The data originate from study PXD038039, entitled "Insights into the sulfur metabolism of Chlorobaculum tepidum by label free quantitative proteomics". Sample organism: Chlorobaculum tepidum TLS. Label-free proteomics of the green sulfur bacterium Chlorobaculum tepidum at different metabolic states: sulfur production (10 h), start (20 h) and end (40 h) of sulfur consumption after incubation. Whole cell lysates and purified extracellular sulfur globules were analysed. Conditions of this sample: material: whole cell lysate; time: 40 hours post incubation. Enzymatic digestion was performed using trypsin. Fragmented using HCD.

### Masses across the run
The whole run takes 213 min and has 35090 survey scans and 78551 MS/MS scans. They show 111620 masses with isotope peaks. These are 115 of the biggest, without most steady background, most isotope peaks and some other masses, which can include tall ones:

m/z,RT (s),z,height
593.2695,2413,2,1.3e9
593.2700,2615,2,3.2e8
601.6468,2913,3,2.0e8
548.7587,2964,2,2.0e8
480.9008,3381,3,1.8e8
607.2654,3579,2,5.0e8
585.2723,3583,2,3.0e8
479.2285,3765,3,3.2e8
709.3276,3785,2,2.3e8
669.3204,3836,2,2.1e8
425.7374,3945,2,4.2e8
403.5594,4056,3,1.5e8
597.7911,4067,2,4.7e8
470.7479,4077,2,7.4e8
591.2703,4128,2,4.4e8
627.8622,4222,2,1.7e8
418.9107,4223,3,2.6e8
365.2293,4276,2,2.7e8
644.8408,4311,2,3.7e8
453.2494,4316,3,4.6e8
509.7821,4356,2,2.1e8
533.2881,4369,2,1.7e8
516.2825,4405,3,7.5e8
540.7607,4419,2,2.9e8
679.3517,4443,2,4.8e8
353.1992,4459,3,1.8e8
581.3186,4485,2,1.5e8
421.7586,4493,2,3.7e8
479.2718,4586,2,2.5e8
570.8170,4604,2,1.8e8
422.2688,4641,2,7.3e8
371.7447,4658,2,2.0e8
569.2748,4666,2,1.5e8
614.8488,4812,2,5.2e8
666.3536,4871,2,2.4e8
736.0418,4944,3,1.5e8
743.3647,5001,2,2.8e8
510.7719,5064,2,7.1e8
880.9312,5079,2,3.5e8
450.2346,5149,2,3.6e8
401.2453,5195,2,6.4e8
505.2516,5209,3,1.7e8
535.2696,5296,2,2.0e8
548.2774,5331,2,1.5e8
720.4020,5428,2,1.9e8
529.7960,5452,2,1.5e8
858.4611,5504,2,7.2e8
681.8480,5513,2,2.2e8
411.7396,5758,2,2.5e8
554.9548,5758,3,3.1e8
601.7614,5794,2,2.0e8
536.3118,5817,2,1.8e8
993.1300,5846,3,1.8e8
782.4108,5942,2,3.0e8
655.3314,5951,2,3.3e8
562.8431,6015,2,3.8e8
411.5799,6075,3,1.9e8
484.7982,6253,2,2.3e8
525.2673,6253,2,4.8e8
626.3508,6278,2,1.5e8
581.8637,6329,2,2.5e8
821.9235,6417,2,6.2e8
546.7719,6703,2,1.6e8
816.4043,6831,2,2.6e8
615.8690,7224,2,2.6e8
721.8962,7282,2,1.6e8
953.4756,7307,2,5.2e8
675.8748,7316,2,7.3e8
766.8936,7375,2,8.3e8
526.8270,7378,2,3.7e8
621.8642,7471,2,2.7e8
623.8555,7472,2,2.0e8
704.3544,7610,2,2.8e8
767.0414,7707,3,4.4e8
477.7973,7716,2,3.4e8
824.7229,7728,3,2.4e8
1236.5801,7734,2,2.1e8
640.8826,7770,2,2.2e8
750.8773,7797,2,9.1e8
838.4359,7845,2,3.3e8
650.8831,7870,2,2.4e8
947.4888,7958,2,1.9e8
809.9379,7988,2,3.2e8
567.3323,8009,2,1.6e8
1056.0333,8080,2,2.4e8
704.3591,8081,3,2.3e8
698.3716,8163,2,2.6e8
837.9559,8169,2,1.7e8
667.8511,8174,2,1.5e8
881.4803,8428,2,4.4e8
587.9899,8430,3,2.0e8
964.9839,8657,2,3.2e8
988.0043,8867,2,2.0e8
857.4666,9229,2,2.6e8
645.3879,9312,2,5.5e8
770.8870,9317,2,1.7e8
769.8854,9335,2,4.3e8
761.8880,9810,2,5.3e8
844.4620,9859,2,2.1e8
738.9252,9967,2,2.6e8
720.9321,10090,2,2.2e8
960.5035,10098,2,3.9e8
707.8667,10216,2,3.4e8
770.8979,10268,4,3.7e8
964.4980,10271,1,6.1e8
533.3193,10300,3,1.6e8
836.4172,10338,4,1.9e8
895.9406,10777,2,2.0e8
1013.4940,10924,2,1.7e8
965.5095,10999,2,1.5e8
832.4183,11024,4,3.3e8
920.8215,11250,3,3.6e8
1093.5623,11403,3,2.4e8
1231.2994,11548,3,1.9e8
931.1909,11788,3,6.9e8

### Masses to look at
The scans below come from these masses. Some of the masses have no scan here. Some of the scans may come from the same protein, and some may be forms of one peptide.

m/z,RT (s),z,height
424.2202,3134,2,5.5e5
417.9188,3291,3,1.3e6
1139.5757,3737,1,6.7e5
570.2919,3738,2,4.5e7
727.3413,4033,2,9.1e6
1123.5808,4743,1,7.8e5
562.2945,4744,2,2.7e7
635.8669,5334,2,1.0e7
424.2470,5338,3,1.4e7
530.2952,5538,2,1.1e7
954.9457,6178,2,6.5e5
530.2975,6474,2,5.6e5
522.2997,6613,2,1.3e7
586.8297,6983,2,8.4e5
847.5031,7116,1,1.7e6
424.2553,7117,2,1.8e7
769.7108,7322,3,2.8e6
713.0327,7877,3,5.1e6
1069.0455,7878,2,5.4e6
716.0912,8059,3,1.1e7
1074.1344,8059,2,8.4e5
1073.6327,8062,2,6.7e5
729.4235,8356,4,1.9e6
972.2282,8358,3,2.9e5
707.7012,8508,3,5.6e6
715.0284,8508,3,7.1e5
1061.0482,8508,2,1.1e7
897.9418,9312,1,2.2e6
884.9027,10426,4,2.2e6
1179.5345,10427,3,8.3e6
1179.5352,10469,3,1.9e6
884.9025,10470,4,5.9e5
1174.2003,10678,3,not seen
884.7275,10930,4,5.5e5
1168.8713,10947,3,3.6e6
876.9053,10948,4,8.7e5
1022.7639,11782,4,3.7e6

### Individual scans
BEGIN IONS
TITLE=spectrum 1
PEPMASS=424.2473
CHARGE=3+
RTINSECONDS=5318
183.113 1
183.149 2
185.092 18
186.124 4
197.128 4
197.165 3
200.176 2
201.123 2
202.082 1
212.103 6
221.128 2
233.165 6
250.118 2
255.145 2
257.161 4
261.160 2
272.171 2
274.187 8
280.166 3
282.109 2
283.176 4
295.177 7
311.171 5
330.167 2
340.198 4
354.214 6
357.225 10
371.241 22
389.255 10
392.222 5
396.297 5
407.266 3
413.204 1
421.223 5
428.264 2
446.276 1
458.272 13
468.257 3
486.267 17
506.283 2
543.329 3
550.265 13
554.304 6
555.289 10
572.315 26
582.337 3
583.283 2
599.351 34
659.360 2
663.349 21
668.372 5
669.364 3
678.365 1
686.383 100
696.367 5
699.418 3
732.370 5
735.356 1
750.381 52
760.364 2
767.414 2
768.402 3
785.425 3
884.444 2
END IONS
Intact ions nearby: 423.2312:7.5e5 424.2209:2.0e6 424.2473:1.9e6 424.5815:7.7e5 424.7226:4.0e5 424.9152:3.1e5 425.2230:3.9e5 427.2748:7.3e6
Suggested sequence: KFIPGGVNSPVR
Estimated confidence: 99%
Also possible: -
Ions assigned:
274.187,y2
371.241,y3
186.124,y3 2+
458.272,y4
572.315,y5
785.425,y8
389.255,b3
543.329,b5
272.171,b5 2+
699.418,b7
257.161,y2-NH3
354.214,y3-NH3
221.128,y4-NH3 2+
554.304,y5-H2O
555.289,y5-NH3
767.414,y8-H2O
768.402,y8-NH3
582.337,b6-H2O
212.103,internal PGG
311.171,internal PGGV

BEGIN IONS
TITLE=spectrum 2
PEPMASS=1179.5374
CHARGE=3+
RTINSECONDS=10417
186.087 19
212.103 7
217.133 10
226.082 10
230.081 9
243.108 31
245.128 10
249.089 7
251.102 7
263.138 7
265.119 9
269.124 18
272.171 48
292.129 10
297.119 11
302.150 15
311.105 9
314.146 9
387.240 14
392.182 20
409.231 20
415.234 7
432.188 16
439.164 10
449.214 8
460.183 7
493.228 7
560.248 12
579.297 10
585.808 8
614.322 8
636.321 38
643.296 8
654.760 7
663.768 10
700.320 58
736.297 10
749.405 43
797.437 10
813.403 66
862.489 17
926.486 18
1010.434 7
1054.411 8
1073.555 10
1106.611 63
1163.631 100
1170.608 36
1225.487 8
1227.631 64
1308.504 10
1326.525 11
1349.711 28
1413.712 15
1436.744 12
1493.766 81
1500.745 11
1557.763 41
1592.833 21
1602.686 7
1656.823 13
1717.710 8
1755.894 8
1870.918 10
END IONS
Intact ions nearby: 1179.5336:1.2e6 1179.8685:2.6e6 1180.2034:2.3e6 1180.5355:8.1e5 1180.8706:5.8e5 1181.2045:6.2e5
Suggested sequence: GQGAYM[Oxidation]TDVDGNTYLDYVGSWGPFILGSM[Oxidation]HPR
Estimated confidence: 99%
Also possible: -
Ions assigned:
272.171,y2
409.231,y3
643.296,y5
700.320,y6
813.403,y7
926.486,y8
1073.555,y9
1170.608,y10
585.808,y10 2+
1227.631,y11
614.322,y11 2+
1413.712,y12
1500.745,y13
1557.763,y14
1656.823,y15
186.087,b2
243.108,b3
314.146,b4
1054.411,b10
1225.487,b12
1326.525,b13
1602.686,b15
1717.710,b16
579.297,y5-CH4SO
636.321,y6-CH4SO
749.405,y7-CH4SO
862.489,y8-CH4SO
1106.611,y10-CH4SO
1163.631,y11-CH4SO
1349.711,y12-CH4SO
1436.744,y13-CH4SO
1493.766,y14-CH4SO
1592.833,y15-CH4SO
1755.894,y16-CH4SO
1870.918,y17-CH4SO
226.082,b3-NH3
297.119,b4-NH3
460.183,b5-NH3
560.248,b6-CH4SO
217.133,internal PF-CO
245.128,internal PF
249.089,internal M[Oxidation]T
263.138,internal YV
265.119,internal TY
292.129,internal GAY
302.150,internal GPF
311.105,internal YM[Oxidation]
392.182,internal YLD
415.234,internal GPFI
439.164,internal GAYM[Oxidation]
493.228,internal TYLD

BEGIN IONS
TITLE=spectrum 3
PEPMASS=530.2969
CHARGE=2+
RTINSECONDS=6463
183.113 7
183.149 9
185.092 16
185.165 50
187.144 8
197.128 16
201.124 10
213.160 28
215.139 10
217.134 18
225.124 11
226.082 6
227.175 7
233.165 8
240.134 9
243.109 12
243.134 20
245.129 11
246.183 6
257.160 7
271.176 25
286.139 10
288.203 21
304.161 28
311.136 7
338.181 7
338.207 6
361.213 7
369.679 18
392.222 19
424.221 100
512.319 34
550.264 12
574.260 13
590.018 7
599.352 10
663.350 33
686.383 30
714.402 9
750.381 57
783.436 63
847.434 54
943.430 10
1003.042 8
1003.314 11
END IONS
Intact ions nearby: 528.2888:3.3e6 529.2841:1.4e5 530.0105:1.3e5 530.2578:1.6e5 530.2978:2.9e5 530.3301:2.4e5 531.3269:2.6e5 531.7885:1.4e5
Suggested sequence: IVPSLEM[Oxidation]VR
Estimated confidence: 99%
Also possible: -
Ions assigned:
550.264,y4
663.350,y5
750.381,y6
847.434,y7
424.221,y7 2+
213.160,b2
257.160,y2-NH3
599.352,y5-CH4SO
686.383,y6-CH4SO
783.436,y7-CH4SO
392.222,y7-CH4SO 2+
185.165,a2

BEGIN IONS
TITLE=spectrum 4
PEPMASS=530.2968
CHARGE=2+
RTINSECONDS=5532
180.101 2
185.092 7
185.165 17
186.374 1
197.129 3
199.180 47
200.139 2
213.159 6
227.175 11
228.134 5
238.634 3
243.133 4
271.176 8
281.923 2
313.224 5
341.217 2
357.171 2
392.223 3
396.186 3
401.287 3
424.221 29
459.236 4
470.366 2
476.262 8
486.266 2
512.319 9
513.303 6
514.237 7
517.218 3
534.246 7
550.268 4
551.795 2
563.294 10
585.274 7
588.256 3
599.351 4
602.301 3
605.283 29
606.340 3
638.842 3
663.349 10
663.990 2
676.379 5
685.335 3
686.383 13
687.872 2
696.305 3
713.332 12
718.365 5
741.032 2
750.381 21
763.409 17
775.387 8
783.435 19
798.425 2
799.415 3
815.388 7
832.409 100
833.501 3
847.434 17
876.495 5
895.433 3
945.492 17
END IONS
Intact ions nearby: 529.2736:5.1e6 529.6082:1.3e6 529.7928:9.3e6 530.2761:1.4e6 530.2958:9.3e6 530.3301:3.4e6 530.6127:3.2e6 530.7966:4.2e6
Suggested sequence: ILGGIANMNR with an M+1 precursor
Estimated confidence: 90%
Also possible: -
Ions assigned:
534.246,y4
605.283,y5
718.365,y6
775.387,y7
832.409,y8
945.492,y9
227.175,b2
341.217,b4
517.218,y4-NH3
588.256,y5-NH3
815.388,y8-NH3
199.180,a2
313.224,a4
228.134,internal LGG
Probable second peptide in the scan: IVPSLEM[Oxidation]VR, charge 2, m/z 530.30; its peaks: b2 213.159, y4 550.268, y5 663.349, y6 750.381, y7 847.434

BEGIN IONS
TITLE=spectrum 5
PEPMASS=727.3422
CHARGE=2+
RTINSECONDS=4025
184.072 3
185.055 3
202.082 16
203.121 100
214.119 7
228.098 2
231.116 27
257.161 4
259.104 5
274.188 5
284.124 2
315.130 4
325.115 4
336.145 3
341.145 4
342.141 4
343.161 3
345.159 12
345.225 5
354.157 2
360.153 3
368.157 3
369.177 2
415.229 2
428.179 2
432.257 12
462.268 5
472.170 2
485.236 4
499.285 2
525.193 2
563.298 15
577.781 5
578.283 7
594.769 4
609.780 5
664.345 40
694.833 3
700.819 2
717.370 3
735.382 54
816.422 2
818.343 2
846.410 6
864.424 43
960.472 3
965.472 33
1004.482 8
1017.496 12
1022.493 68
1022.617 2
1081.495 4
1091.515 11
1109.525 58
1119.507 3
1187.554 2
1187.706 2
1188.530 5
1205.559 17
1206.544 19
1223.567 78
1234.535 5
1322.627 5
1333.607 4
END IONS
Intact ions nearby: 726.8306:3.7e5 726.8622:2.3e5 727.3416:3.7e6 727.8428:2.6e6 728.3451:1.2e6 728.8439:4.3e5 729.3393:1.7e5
Suggested sequence: MVNSGTEATMSAVR
Estimated confidence: 99%
Also possible: -
Ions assigned:
274.188,y2
345.225,y3
432.257,y4
563.298,y5
664.345,y6
735.382,y7
864.424,y8
965.472,y9
1022.493,y10
1109.525,y11
1223.567,y12
1322.627,y13
231.116,b2
345.159,b3
257.161,y2-NH3
415.229,y4-NH3
717.370,y7-H2O
846.410,y8-H2O
1004.482,y10-H2O
1091.515,y11-H2O
1205.559,y12-H2O
1206.544,y12-NH3
203.121,a2
184.072,internal NS-H2O
202.082,internal NS
214.119,internal VN
259.104,internal NSG
360.153,internal NSGT

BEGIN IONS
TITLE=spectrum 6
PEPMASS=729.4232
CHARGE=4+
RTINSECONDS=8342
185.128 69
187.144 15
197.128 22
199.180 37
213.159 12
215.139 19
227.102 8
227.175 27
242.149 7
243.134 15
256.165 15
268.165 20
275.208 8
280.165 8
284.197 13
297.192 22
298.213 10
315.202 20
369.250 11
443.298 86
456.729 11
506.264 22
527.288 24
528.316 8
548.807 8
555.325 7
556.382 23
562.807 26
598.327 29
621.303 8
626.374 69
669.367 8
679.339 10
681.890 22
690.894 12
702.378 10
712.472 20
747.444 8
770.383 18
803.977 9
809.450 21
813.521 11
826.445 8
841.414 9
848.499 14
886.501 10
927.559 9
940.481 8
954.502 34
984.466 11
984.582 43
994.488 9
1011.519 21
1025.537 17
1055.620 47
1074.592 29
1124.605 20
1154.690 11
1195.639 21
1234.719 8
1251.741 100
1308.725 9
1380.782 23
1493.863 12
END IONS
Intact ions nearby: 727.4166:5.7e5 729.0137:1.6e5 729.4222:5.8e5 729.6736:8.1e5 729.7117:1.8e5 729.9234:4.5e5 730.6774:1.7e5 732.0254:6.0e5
Suggested sequence: AIVNENKGQVAAIIIEPVAGNTGVIPAKK
Estimated confidence: 98%
Also possible: -
Ions assigned:
275.208,y2
443.298,y4
556.382,y5
712.472,y7
813.521,y8
927.559,y9
984.582,y10
1055.620,y11
528.316,y11 2+
1154.690,y12
1251.741,y13
626.374,y13 2+
1380.782,y14
690.894,y14 2+
1493.863,y15
747.444,y15 2+
803.977,y16 2+
185.128,b2
284.197,b3
527.288,b5
826.445,b8
954.502,b9
1124.605,b11
562.807,b11 2+
1195.639,b12
598.327,b12 2+
1308.725,b13
1234.719,y13-NH3
681.890,y14-H2O 2+
197.128,internal PV
199.180,internal II-CO
213.159,internal IV
215.139,internal IE-CO
227.102,internal EP
227.175,internal II
242.149,internal VAA
243.134,internal IE
256.165,internal AAI
268.165,internal PVA
297.192,internal PAK
298.213,internal AII
369.250,internal AAII

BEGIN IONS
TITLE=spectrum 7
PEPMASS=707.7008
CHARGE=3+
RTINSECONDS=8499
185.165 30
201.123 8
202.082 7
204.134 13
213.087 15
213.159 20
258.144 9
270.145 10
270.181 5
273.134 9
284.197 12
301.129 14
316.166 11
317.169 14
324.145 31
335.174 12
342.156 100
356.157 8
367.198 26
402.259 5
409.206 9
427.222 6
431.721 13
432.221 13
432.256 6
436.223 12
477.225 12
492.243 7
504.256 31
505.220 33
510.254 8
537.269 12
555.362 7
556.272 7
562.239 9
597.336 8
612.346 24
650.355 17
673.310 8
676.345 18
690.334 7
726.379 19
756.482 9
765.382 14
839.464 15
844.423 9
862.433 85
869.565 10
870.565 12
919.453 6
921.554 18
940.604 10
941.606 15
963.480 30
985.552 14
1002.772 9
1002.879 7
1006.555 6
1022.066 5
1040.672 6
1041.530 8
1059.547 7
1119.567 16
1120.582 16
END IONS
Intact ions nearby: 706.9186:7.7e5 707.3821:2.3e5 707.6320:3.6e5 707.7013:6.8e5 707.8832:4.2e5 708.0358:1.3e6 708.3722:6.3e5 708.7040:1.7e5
Suggested sequence: VALGGAQELYGVTPDLTTMGK
Estimated confidence: 98%
Also possible: -
Ions assigned:
204.134,y2
335.174,y3
436.223,y4
537.269,y5
650.355,y6
765.382,y7
862.433,y8
431.721,y8 2+
963.480,y9
1119.567,y11
919.453,y18 2+
284.197,b3
597.336,b7
726.379,b8
839.464,b9
1059.547,b11
317.169,y6-NH3 2+
844.423,y8-H2O
1041.530,b11-H2O
258.144,internal GVT
427.222,internal TPDL
432.221,y8 2+ isotope

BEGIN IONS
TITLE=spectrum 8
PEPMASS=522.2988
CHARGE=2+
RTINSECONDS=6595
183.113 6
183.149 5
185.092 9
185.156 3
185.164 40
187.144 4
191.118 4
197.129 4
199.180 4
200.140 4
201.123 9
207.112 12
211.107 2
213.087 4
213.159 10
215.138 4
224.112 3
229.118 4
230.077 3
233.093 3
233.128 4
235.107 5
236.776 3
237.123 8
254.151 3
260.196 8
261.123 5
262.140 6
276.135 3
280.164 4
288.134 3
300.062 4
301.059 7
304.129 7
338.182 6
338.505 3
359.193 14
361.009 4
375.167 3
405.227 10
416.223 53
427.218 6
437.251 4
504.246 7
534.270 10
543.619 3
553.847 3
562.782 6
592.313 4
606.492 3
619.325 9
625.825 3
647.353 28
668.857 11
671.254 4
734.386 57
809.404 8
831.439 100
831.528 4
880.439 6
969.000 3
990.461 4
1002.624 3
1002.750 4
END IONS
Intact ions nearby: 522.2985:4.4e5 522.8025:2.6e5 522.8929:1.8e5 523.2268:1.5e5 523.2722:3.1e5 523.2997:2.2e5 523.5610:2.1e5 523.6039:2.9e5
Relative to scan 3, this peptide measures about 16.00 Da lighter. The peaks in common include scan 3's b2. Shifted by that mass, divided by the ion's charge: scan 3's y4 to 534.270, y5 to 647.353, y6 to 734.386, y7 to 831.439, y7 2+ to 416.223.
Suggested sequence: IVPSLEMVR
Estimated confidence: 99%
Also possible: -
Ions assigned:
405.227,y3
534.270,y4
647.353,y5
734.386,y6
831.439,y7
416.223,y7 2+
213.159,b2
185.164,a2
183.113,internal SL-H2O
185.092,internal PS
197.129,internal VP
201.123,internal SL
427.218,internal PSLE

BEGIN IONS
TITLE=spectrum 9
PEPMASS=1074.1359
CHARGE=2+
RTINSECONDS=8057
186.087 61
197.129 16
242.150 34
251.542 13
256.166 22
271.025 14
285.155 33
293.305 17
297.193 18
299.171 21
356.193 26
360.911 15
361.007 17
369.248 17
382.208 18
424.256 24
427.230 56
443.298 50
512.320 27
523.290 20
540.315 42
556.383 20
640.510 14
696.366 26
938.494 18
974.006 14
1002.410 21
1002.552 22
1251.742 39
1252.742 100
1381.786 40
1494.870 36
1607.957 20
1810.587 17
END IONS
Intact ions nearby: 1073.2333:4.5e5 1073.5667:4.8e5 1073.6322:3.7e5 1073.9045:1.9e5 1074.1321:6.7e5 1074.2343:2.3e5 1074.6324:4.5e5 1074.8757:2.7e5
Suggested sequence: GQVAAIIIEPVAGNTGVIPAKK with an M+1 precursor
Estimated confidence: 45%
Also possible: GQVAAIIIEPVAGN[Deamidated]TGVIPAKK, 40%
The extra dalton could be deamidation or an isotope peak.
Ions assigned (top candidate):
443.298,y4
556.383,y5
1251.742,y13
186.087,b2
285.155,b3
356.193,b4
427.230,b5
540.315,b6
523.290,b6-NH3
512.320,a6
242.150,internal VAA
256.166,internal AAI
297.193,internal PAK
299.171,internal QVA
369.248,internal AAII
1252.742,y13 isotope

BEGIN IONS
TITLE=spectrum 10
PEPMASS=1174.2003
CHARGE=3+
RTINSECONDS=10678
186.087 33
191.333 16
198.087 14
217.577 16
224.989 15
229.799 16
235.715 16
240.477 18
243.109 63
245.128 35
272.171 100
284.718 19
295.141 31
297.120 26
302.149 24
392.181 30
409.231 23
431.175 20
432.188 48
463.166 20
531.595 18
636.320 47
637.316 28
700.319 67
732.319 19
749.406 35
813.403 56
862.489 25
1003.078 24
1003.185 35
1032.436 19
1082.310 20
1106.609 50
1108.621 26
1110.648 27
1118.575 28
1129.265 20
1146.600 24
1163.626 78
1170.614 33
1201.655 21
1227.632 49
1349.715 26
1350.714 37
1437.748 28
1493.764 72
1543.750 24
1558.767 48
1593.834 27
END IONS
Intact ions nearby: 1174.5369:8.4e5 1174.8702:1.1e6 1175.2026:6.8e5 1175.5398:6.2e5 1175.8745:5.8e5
Relative to scan 2, this peptide measures about 16.01 Da lighter. Recurring here: scan 2's b2, b3, y2, y3, y6, y7, y10 and y11.
Suggested sequence: GQGAYMTDVDGNTYLDYVGSWGPFILGSM[Oxidation]HPR
Estimated confidence: 90%
Also possible: -
Ions assigned:
272.171,y2
409.231,y3
700.319,y6
813.403,y7
1170.614,y10
1227.632,y11
186.087,b2
243.109,b3
636.320,y6-CH4SO
749.406,y7-CH4SO
862.489,y8-CH4SO
1106.609,y10-CH4SO
1163.626,y11-CH4SO
1349.715,y12-CH4SO
1493.764,y14-CH4SO
297.120,b4-NH3
302.149,internal GPF
392.181,internal YLD
431.175,internal TDVD
1350.714,y12-CH4SO isotope

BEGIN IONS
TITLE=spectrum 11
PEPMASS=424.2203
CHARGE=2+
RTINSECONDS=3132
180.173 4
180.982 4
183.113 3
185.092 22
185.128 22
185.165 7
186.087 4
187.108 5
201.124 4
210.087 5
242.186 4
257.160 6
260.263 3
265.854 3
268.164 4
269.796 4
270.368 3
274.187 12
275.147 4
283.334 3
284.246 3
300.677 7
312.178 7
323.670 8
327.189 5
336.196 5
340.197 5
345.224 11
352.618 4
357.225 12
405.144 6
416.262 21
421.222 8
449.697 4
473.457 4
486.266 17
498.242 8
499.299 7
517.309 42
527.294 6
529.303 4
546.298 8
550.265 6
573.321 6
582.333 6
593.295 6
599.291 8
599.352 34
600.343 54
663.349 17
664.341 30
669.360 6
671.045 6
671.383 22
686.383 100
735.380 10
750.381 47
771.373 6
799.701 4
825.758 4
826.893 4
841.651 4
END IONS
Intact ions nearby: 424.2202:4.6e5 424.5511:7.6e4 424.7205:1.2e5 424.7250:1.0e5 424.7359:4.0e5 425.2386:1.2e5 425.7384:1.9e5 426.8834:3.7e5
Against scan 3, this peptide measures about 212.15 Da lighter. Recurring here: that scan's y4, y5 and y6.
Suggested sequence: PSLEM[Oxidation]VR
Estimated confidence: 99%
Also possible: -
Ions assigned:
274.187,y2
421.222,y3
550.265,y4
663.349,y5
750.381,y6
185.092,b2
257.160,y2-NH3
357.225,y3-CH4SO
486.266,y4-CH4SO
599.352,y5-CH4SO
686.383,y6-CH4SO

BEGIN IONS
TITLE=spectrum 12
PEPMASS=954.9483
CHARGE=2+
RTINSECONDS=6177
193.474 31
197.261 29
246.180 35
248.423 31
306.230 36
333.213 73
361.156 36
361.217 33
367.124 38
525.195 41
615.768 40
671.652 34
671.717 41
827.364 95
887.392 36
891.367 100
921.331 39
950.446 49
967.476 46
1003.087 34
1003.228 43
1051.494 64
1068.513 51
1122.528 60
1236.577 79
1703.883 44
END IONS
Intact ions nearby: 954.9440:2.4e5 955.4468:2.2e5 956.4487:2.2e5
Suggested sequence: no confident match

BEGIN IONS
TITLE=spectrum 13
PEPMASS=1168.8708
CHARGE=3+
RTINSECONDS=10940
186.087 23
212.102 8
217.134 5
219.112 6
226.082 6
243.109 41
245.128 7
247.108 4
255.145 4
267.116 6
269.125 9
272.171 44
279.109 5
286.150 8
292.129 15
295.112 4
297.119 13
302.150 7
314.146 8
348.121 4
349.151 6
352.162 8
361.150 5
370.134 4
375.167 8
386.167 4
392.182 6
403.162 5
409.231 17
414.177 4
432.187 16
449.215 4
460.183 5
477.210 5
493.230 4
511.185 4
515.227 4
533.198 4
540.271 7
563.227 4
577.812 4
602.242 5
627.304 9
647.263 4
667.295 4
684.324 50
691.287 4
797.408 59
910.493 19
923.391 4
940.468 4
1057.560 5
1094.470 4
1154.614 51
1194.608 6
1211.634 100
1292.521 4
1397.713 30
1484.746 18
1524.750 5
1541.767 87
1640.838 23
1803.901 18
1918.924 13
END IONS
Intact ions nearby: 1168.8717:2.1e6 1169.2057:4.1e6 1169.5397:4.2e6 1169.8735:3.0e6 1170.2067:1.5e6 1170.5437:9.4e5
Compared with scan 10, this peptide measures about 15.99 Da lighter. Recurring here: that scan's b2, b3, y2 and y3. Moved by the same mass: that scan's y6 to 684.324, y7 to 797.408, y10 to 1154.614, y11 to 1211.634.
Suggested sequence: GQGAYMTDVDGNTYLDYVGSWGPFILGSMHPR
Estimated confidence: 99%
Also possible: -
Ions assigned:
272.171,y2
409.231,y3
540.271,y4
627.304,y5
684.324,y6
797.408,y7
910.493,y8
1057.560,y9
1154.614,y10
577.812,y10 2+
1211.634,y11
1397.713,y12
1484.746,y13
1541.767,y14
1640.838,y15
1803.901,y16
1918.924,y17
186.087,b2
243.109,b3
314.146,b4
477.210,b5
923.391,b9
255.145,y2-NH3
667.295,y6-NH3
1194.608,y11-NH3
1524.750,y14-NH3
226.082,b3-NH3
297.119,b4-NH3
460.183,b5-NH3
691.287,b7-H2O
1292.521,b13-H2O
286.150,a4
449.215,a5
217.134,internal PF-CO
245.128,internal PF
267.116,internal YM-CO
292.129,internal GAY
295.112,internal YM
302.150,internal GPF
348.121,internal MTD
386.167,internal VDGN
392.182,internal YLD
493.230,internal TYLD
511.185,internal YMTD

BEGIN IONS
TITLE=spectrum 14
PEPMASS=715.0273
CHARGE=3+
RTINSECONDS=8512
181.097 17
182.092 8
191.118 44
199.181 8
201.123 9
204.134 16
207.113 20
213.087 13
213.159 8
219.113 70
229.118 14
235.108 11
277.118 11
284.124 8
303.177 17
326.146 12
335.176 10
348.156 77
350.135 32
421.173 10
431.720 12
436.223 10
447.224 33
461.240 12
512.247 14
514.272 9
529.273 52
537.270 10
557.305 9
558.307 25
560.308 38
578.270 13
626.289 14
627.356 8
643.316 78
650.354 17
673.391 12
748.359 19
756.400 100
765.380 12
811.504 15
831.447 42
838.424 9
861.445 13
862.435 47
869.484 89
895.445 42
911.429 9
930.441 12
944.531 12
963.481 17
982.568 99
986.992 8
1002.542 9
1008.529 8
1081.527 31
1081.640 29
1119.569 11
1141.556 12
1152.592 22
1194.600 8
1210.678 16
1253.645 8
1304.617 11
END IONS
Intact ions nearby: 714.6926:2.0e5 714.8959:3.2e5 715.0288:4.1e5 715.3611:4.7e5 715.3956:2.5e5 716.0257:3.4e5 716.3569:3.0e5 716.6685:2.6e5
Compared with scan 7, the neutral mass is about 21.98 Da heavier. The peaks in common include that scan's y4, y5, y6, y7, y8, y8 2+, y9 and y11. Shifted by that mass, divided by the ion's charge: scan 7's b8 to 748.359, b9 to 861.445, b11 to 1081.527, y18 2+ to 930.441.
Suggested sequence: VALGGAQELYGVTPDLTTMGK + a sodium ion in place of a proton (+21.982 Da) (site open)
Estimated confidence: 90%
Also possible: -
Ions assigned:
204.134,y2
335.176,y3
436.223,y4
537.270,y5
650.354,y6
765.380,y7
862.435,y8
431.720,y8 2+
963.481,y9
1119.569,y11
930.441,y18 2+
986.992,y19 2+
748.359,b8
861.445,b9
1081.527,b11

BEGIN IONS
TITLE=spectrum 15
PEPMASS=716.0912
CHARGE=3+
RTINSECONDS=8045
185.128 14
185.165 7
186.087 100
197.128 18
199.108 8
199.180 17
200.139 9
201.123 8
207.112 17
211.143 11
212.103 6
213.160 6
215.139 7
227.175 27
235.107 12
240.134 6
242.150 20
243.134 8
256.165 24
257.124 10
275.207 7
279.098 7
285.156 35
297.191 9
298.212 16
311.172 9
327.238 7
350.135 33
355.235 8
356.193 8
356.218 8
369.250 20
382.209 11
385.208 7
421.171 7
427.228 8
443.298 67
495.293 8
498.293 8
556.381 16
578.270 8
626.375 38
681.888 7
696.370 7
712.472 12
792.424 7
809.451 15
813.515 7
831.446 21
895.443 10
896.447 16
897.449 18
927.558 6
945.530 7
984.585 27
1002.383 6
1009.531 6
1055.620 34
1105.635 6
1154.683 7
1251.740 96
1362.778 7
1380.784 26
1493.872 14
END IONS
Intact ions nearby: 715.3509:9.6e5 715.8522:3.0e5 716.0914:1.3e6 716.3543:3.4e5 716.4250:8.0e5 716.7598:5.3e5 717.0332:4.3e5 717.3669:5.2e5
Relative to scan 6, this peptide measures about 768.41 Da lighter. The peaks in common include that scan's y9, y10, y11, y12, y13, y13 2+, y14 and y15. Shifted by that mass: scan 6's b9 to 186.087 (b2 here), b11 to 356.193 (b4 here), b12 to 427.228 (b5 here).
Suggested sequence: GQVAAIIIEPVAGNTGVIPAKK
Estimated confidence: 99%
Also possible: -
Ions assigned:
275.207,y2
443.298,y4
556.381,y5
712.472,y7
813.515,y8
927.558,y9
984.585,y10
1055.620,y11
1154.683,y12
1251.740,y13
626.375,y13 2+
1380.784,y14
1493.872,y15
186.087,b2
285.156,b3
356.193,b4
427.228,b5
1362.778,y14-H2O
681.888,y14-H2O 2+
185.128,internal AI
185.165,internal VI-CO
197.128,internal PV
199.180,internal II-CO
200.139,internal AK
211.143,internal IP
213.160,internal VI
215.139,internal IE-CO
227.175,internal II
242.150,internal VAA
243.134,internal IE
256.165,internal AAI
297.191,internal PAK
298.212,internal AII
355.235,internal VAAI
356.218,internal IIE
369.250,internal AAII

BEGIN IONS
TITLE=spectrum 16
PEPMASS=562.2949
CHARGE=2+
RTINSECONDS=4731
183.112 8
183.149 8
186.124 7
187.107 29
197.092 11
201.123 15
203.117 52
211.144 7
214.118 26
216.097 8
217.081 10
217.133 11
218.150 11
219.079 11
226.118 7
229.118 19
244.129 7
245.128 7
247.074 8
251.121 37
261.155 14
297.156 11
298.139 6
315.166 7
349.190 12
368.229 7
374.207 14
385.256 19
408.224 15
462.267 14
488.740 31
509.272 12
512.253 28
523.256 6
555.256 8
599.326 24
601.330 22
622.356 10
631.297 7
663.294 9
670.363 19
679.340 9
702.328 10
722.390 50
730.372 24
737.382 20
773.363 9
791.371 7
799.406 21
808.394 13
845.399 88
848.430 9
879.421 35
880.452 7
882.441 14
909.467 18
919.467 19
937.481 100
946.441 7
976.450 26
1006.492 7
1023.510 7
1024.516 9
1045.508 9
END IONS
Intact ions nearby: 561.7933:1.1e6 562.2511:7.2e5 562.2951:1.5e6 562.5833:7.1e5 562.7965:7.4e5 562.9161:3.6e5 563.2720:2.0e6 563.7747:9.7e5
Suggested sequence: SVGGTPIYMAK
Estimated confidence: 95%
Also possible: -
Ions assigned:
218.150,y2
349.190,y3
512.253,y4
722.390,y6
880.452,y8
937.481,y9
187.107,b2
244.129,b3
201.123,y2-NH3
919.467,y9-H2O
226.118,b3-H2O
216.097,internal GGT
374.207,internal PIY
Probable second peptide in the scan: VNTADLTFNK, charge 2, m/z 561.79; its peaks: b2 214.118, y2 261.155, b3 315.166, y3 408.224, y4 509.272, y5 622.356, y6 737.382, y8 909.467, y9 1023.510

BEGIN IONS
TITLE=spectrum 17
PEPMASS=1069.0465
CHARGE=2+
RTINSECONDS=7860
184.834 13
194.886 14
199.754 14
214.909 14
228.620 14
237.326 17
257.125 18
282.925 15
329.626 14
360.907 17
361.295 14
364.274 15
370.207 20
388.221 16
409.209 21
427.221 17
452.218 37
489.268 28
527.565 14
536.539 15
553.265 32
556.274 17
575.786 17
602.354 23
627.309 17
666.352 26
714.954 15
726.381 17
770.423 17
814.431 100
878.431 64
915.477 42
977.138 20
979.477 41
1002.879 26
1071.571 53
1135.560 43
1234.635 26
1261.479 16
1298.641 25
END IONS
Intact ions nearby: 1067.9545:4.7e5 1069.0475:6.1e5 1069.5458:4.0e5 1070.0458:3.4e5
Compared with scan 7, this peptide measures about 16.00 Da heavier. Recurring here: that scan's b8. Moved by the same mass: that scan's y4 to 452.218, y5 to 553.265, y6 to 666.352, y8 to 878.431, y9 to 979.477.
Suggested sequence: VALGGAQELYGVTPDLTTM[Oxidation]GK
Estimated confidence: 90%
Also possible: -
Ions assigned:
452.218,y4
553.265,y5
666.352,y6
878.431,y8
979.477,y9
1135.560,y11
1298.641,y12
726.381,b8
388.221,y4-CH4SO
489.268,y5-CH4SO
602.354,y6-CH4SO
814.431,y8-CH4SO
915.477,y9-CH4SO
1071.571,y11-CH4SO
1234.635,y12-CH4SO
257.125,internal GAQ
427.221,internal TPDL

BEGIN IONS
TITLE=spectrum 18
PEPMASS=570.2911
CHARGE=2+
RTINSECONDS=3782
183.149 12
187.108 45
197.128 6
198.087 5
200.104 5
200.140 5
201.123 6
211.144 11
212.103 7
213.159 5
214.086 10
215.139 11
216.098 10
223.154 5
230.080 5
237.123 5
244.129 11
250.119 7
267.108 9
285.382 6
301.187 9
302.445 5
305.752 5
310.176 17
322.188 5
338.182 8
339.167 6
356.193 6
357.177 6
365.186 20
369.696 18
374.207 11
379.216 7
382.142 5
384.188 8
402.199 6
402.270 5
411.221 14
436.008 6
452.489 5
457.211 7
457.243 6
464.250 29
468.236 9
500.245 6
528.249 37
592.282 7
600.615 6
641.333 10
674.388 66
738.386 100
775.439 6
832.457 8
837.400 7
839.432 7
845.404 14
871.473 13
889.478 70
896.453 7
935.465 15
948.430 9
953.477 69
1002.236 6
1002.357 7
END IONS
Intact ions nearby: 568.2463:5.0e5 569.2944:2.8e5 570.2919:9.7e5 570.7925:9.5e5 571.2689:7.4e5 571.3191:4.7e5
Relative to scan 16, this peptide measures about 15.99 Da heavier. Shared peaks include that scan's b2 and b3. Moved by the same mass: scan 16's y3 to 365.186, y4 to 528.249, y6 to 738.386, y8 to 896.453, y9 to 953.477.
Suggested sequence: SVGGTPIYM[Oxidation]AK
Estimated confidence: 99%
Also possible: -
Ions assigned:
365.186,y3
528.249,y4
641.333,y5
738.386,y6
369.696,y6 2+
839.432,y7
896.453,y8
953.477,y9
187.108,b2
244.129,b3
402.199,b5
200.140,y2-H2O
201.123,y2-NH3
301.187,y3-CH4SO
464.250,y4-CH4SO
674.388,y6-CH4SO
775.439,y7-CH4SO
832.457,y8-CH4SO
889.478,y9-CH4SO
935.465,y9-H2O
468.236,y9-H2O 2+
384.188,b5-H2O
183.149,internal PI-CO
198.087,internal GGT-H2O
211.144,internal PI
216.098,internal GGT
374.207,internal PIY
382.142,internal YM[Oxidation]A
592.282,internal PIYM[Oxidation]A

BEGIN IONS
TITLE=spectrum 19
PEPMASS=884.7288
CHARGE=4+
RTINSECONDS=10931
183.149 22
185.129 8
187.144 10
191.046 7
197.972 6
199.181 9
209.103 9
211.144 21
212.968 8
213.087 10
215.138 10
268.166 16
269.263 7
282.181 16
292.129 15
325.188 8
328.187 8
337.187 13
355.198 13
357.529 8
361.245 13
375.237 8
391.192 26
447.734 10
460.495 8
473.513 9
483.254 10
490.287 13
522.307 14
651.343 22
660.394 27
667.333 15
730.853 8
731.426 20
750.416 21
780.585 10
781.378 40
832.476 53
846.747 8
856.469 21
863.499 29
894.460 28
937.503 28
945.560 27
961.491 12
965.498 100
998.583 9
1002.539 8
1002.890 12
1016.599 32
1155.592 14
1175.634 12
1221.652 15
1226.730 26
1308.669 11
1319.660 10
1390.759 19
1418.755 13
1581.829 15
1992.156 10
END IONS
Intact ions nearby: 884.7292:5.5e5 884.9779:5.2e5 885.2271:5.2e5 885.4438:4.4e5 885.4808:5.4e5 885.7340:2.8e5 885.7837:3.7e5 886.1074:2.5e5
Suggested sequence: RHIMENIAPLGSVYQAGTLSGNPLALTAGLETLK
Estimated confidence: 90%
Also possible: -
Ions assigned:
361.245,y3
490.287,y4
660.394,y6
731.426,y7
832.476,y8
945.560,y9
1016.599,y10
1226.730,y12
667.333,b5
781.378,b6
391.192,b6 2+
894.460,b7
447.734,b7 2+
965.498,b8
483.254,b8 2+
1175.634,b10
1418.755,b13
1581.829,b14
1155.592,b22 2+
998.583,y10-H2O
651.343,b12-H2O 2+
961.491,b18-NH3 2+
937.503,a8
1390.759,a13
183.149,internal PL-CO
185.129,internal IA
187.144,internal TL-CO
211.144,internal PL
215.138,internal TL
268.166,internal PLG
282.181,internal IAP
292.129,internal YQ
325.188,internal NPL
355.198,internal PLGS
Probable second peptide in the scan: VLDVNDTIDAAAFSGSDVIIDFTVR, charge 3, m/z 885.12; its peaks: b3 328.187, y3 375.237, y4 522.307, y6 750.416, y7 863.499, y11 1221.652

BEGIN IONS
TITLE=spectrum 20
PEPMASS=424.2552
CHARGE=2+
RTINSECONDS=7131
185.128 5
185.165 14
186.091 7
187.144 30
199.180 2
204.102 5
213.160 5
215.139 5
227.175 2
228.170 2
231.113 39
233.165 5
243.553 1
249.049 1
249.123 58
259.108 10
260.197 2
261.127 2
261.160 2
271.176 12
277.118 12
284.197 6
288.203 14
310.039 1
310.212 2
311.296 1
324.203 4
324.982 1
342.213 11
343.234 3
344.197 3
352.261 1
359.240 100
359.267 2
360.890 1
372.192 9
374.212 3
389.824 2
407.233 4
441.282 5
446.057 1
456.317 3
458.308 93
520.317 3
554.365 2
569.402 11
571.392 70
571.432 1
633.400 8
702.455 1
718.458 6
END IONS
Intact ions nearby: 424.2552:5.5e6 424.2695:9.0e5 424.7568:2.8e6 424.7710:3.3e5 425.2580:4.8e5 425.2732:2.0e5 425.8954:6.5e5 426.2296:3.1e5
Suggested sequence: EFLVALR
Estimated confidence: 99%
Also possible: -
Ions assigned:
288.203,y2
359.240,y3
458.308,y4
571.392,y5
718.458,y6
277.118,b2
271.176,y2-NH3
342.213,y3-NH3
441.282,y4-NH3
554.365,y5-NH3
259.108,b2-H2O
372.192,b3-H2O
249.123,a2
185.128,internal AL
185.165,internal LV-CO
213.160,internal LV
233.165,internal FL-CO
261.160,internal FL
284.197,internal LVA

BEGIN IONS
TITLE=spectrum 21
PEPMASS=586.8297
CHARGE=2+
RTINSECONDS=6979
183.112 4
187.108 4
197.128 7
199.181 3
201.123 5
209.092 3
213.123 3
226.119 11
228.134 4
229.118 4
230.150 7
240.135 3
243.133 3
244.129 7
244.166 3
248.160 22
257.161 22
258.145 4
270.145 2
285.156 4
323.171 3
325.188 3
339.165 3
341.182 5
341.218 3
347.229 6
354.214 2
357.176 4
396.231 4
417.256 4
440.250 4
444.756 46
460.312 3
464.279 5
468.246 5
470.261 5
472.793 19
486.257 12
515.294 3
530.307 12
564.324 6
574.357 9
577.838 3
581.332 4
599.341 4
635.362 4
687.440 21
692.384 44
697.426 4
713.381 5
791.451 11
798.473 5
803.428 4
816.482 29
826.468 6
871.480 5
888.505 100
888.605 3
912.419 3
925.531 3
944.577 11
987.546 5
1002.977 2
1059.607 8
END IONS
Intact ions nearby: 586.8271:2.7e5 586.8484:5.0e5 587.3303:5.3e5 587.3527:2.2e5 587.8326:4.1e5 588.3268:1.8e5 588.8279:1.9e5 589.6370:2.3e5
Suggested sequence: GGGLPVGAFGGKR
Estimated confidence: 99%
Also possible: -
Ions assigned:
417.256,y4
564.324,y5
635.362,y6
692.384,y7
791.451,y8
396.231,y8 2+
888.505,y9
444.756,y9 2+
285.156,b4
871.480,y9-NH3
257.161,a4
228.134,internal GGL
325.188,internal GGLP

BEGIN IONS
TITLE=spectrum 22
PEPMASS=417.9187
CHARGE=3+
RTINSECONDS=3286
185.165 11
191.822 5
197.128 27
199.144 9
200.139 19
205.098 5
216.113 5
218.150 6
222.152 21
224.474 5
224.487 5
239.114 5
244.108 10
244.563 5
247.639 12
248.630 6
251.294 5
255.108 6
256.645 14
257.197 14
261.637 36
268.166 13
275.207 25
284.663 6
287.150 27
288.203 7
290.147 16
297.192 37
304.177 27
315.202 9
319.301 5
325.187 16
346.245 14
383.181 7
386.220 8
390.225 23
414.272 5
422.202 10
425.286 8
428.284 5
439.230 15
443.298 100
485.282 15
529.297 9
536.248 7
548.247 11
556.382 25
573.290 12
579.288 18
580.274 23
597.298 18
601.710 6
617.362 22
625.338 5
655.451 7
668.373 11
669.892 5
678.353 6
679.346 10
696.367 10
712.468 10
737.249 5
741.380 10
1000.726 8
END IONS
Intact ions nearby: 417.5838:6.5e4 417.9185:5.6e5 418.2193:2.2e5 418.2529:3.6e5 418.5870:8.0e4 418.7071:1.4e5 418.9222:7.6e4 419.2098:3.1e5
Compared with scan 15, this peptide measures about 894.52 Da lighter. The peaks in common include scan 15's y2, y4, y5 and y7.
Suggested sequence: PVAGNTGVIPAKK
Estimated confidence: 99%
Also possible: -
Ions assigned:
275.207,y2
346.245,y3
443.298,y4
222.152,y4 2+
556.382,y5
655.451,y6
712.468,y7
197.128,b2
268.166,b3
325.187,b4
439.230,b5
597.298,b7
696.367,b8
257.197,y2-H2O
425.286,y4-H2O
422.202,b5-NH3
579.288,b7-H2O
580.274,b7-NH3
678.353,b8-H2O
679.346,b8-NH3
297.192,a4
668.373,a8
200.139,internal AK

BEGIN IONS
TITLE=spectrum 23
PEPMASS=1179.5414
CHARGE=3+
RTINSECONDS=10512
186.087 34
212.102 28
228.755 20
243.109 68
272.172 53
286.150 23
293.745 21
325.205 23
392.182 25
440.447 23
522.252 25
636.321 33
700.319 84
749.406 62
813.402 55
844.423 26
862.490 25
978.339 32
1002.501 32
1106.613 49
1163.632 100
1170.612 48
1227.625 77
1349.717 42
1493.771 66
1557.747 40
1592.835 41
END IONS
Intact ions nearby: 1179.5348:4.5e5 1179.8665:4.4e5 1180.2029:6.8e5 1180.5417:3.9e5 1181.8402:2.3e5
Same precursor as scan 2, but 2 min later. The peaks in common include scan 2's b2, b3, y2, y6, y7, y10 and y11.
Suggested sequence: GQGAYM[Oxidation]TDVDGNTYLDYVGSWGPFILGSM[Oxidation]HPR
Estimated confidence: 90%
Also possible: -
Ions assigned:
272.172,y2
700.319,y6
813.402,y7
1170.612,y10
1227.625,y11
186.087,b2
243.109,b3
636.321,y6-CH4SO
749.406,y7-CH4SO
862.490,y8-CH4SO
1106.613,y10-CH4SO
1163.632,y11-CH4SO
1349.717,y12-CH4SO
1493.771,y14-CH4SO
1592.835,y15-CH4SO
392.182,internal YLD

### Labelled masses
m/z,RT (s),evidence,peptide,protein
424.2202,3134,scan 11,PSLEM[Oxidation]VR,hemL
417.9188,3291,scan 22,PVAGNTGVIPAKK,hemL
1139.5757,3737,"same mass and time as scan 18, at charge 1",SVGGTPIYM[Oxidation]AK,hemL
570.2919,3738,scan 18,SVGGTPIYM[Oxidation]AK,hemL
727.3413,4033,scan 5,MVNSGTEATMSAVR,hemL
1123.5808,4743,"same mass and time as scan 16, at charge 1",SVGGTPIYMAK,hemL
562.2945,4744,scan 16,SVGGTPIYMAK,hemL
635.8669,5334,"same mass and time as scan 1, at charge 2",KFIPGGVNSPVR,hemL
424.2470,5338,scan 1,KFIPGGVNSPVR,hemL
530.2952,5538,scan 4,ILGGIANMNR with an M+1 precursor,rpsB
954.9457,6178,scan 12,unlabelled,-
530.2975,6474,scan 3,IVPSLEM[Oxidation]VR,hemL
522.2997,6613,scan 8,IVPSLEMVR,hemL
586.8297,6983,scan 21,GGGLPVGAFGGKR,hemL
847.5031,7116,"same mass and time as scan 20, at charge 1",EFLVALR,hemL
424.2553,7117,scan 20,EFLVALR,hemL
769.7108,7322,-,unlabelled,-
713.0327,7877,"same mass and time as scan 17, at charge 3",VALGGAQELYGVTPDLTTM[Oxidation]GK,hemL
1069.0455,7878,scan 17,VALGGAQELYGVTPDLTTM[Oxidation]GK,hemL
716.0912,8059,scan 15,GQVAAIIIEPVAGNTGVIPAKK,hemL
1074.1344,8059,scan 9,GQVAAIIIEPVAGNTGVIPAKK with an M+1 precursor (uncertain),hemL
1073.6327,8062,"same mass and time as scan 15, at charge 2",GQVAAIIIEPVAGNTGVIPAKK,hemL
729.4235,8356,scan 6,AIVNENKGQVAAIIIEPVAGNTGVIPAKK,hemL
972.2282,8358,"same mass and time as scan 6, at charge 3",AIVNENKGQVAAIIIEPVAGNTGVIPAKK,hemL
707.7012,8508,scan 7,VALGGAQELYGVTPDLTTMGK,hemL
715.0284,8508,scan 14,VALGGAQELYGVTPDLTTMGK with a sodium ion in place of a proton (+21.982 Da) (unlocalised),hemL
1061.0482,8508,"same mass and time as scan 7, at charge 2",VALGGAQELYGVTPDLTTMGK,hemL
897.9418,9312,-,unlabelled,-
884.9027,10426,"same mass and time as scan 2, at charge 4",GQGAYM[Oxidation]TDVDGNTYLDYVGSWGPFILGSM[Oxidation]HPR,hemL
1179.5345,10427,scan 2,GQGAYM[Oxidation]TDVDGNTYLDYVGSWGPFILGSM[Oxidation]HPR,hemL
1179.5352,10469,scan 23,GQGAYM[Oxidation]TDVDGNTYLDYVGSWGPFILGSM[Oxidation]HPR,hemL
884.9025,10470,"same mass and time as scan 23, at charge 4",GQGAYM[Oxidation]TDVDGNTYLDYVGSWGPFILGSM[Oxidation]HPR,hemL
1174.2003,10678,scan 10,GQGAYMTDVDGNTYLDYVGSWGPFILGSM[Oxidation]HPR,hemL
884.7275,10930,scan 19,RHIMENIAPLGSVYQAGTLSGNPLALTAGLETLK,hemL
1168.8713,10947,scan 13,GQGAYMTDVDGNTYLDYVGSWGPFILGSMHPR,hemL
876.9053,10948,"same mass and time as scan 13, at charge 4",GQGAYMTDVDGNTYLDYVGSWGPFILGSMHPR,hemL
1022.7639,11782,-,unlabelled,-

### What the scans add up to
- Scans 1, 2, 3, 5, 6, 7, 8, 9, 10, 11, 13, 14, 15, 16, 17, 18, 19, 20, 21, 22 and 23: 13 peptides of Glutamate-1-semialdehyde 2,1-aminomutase (hemL, Q8KAQ7). These scans cover residues 16-27, 31-73, 106-128, 193-228, 249-269 and 272-317 of its 431 residues.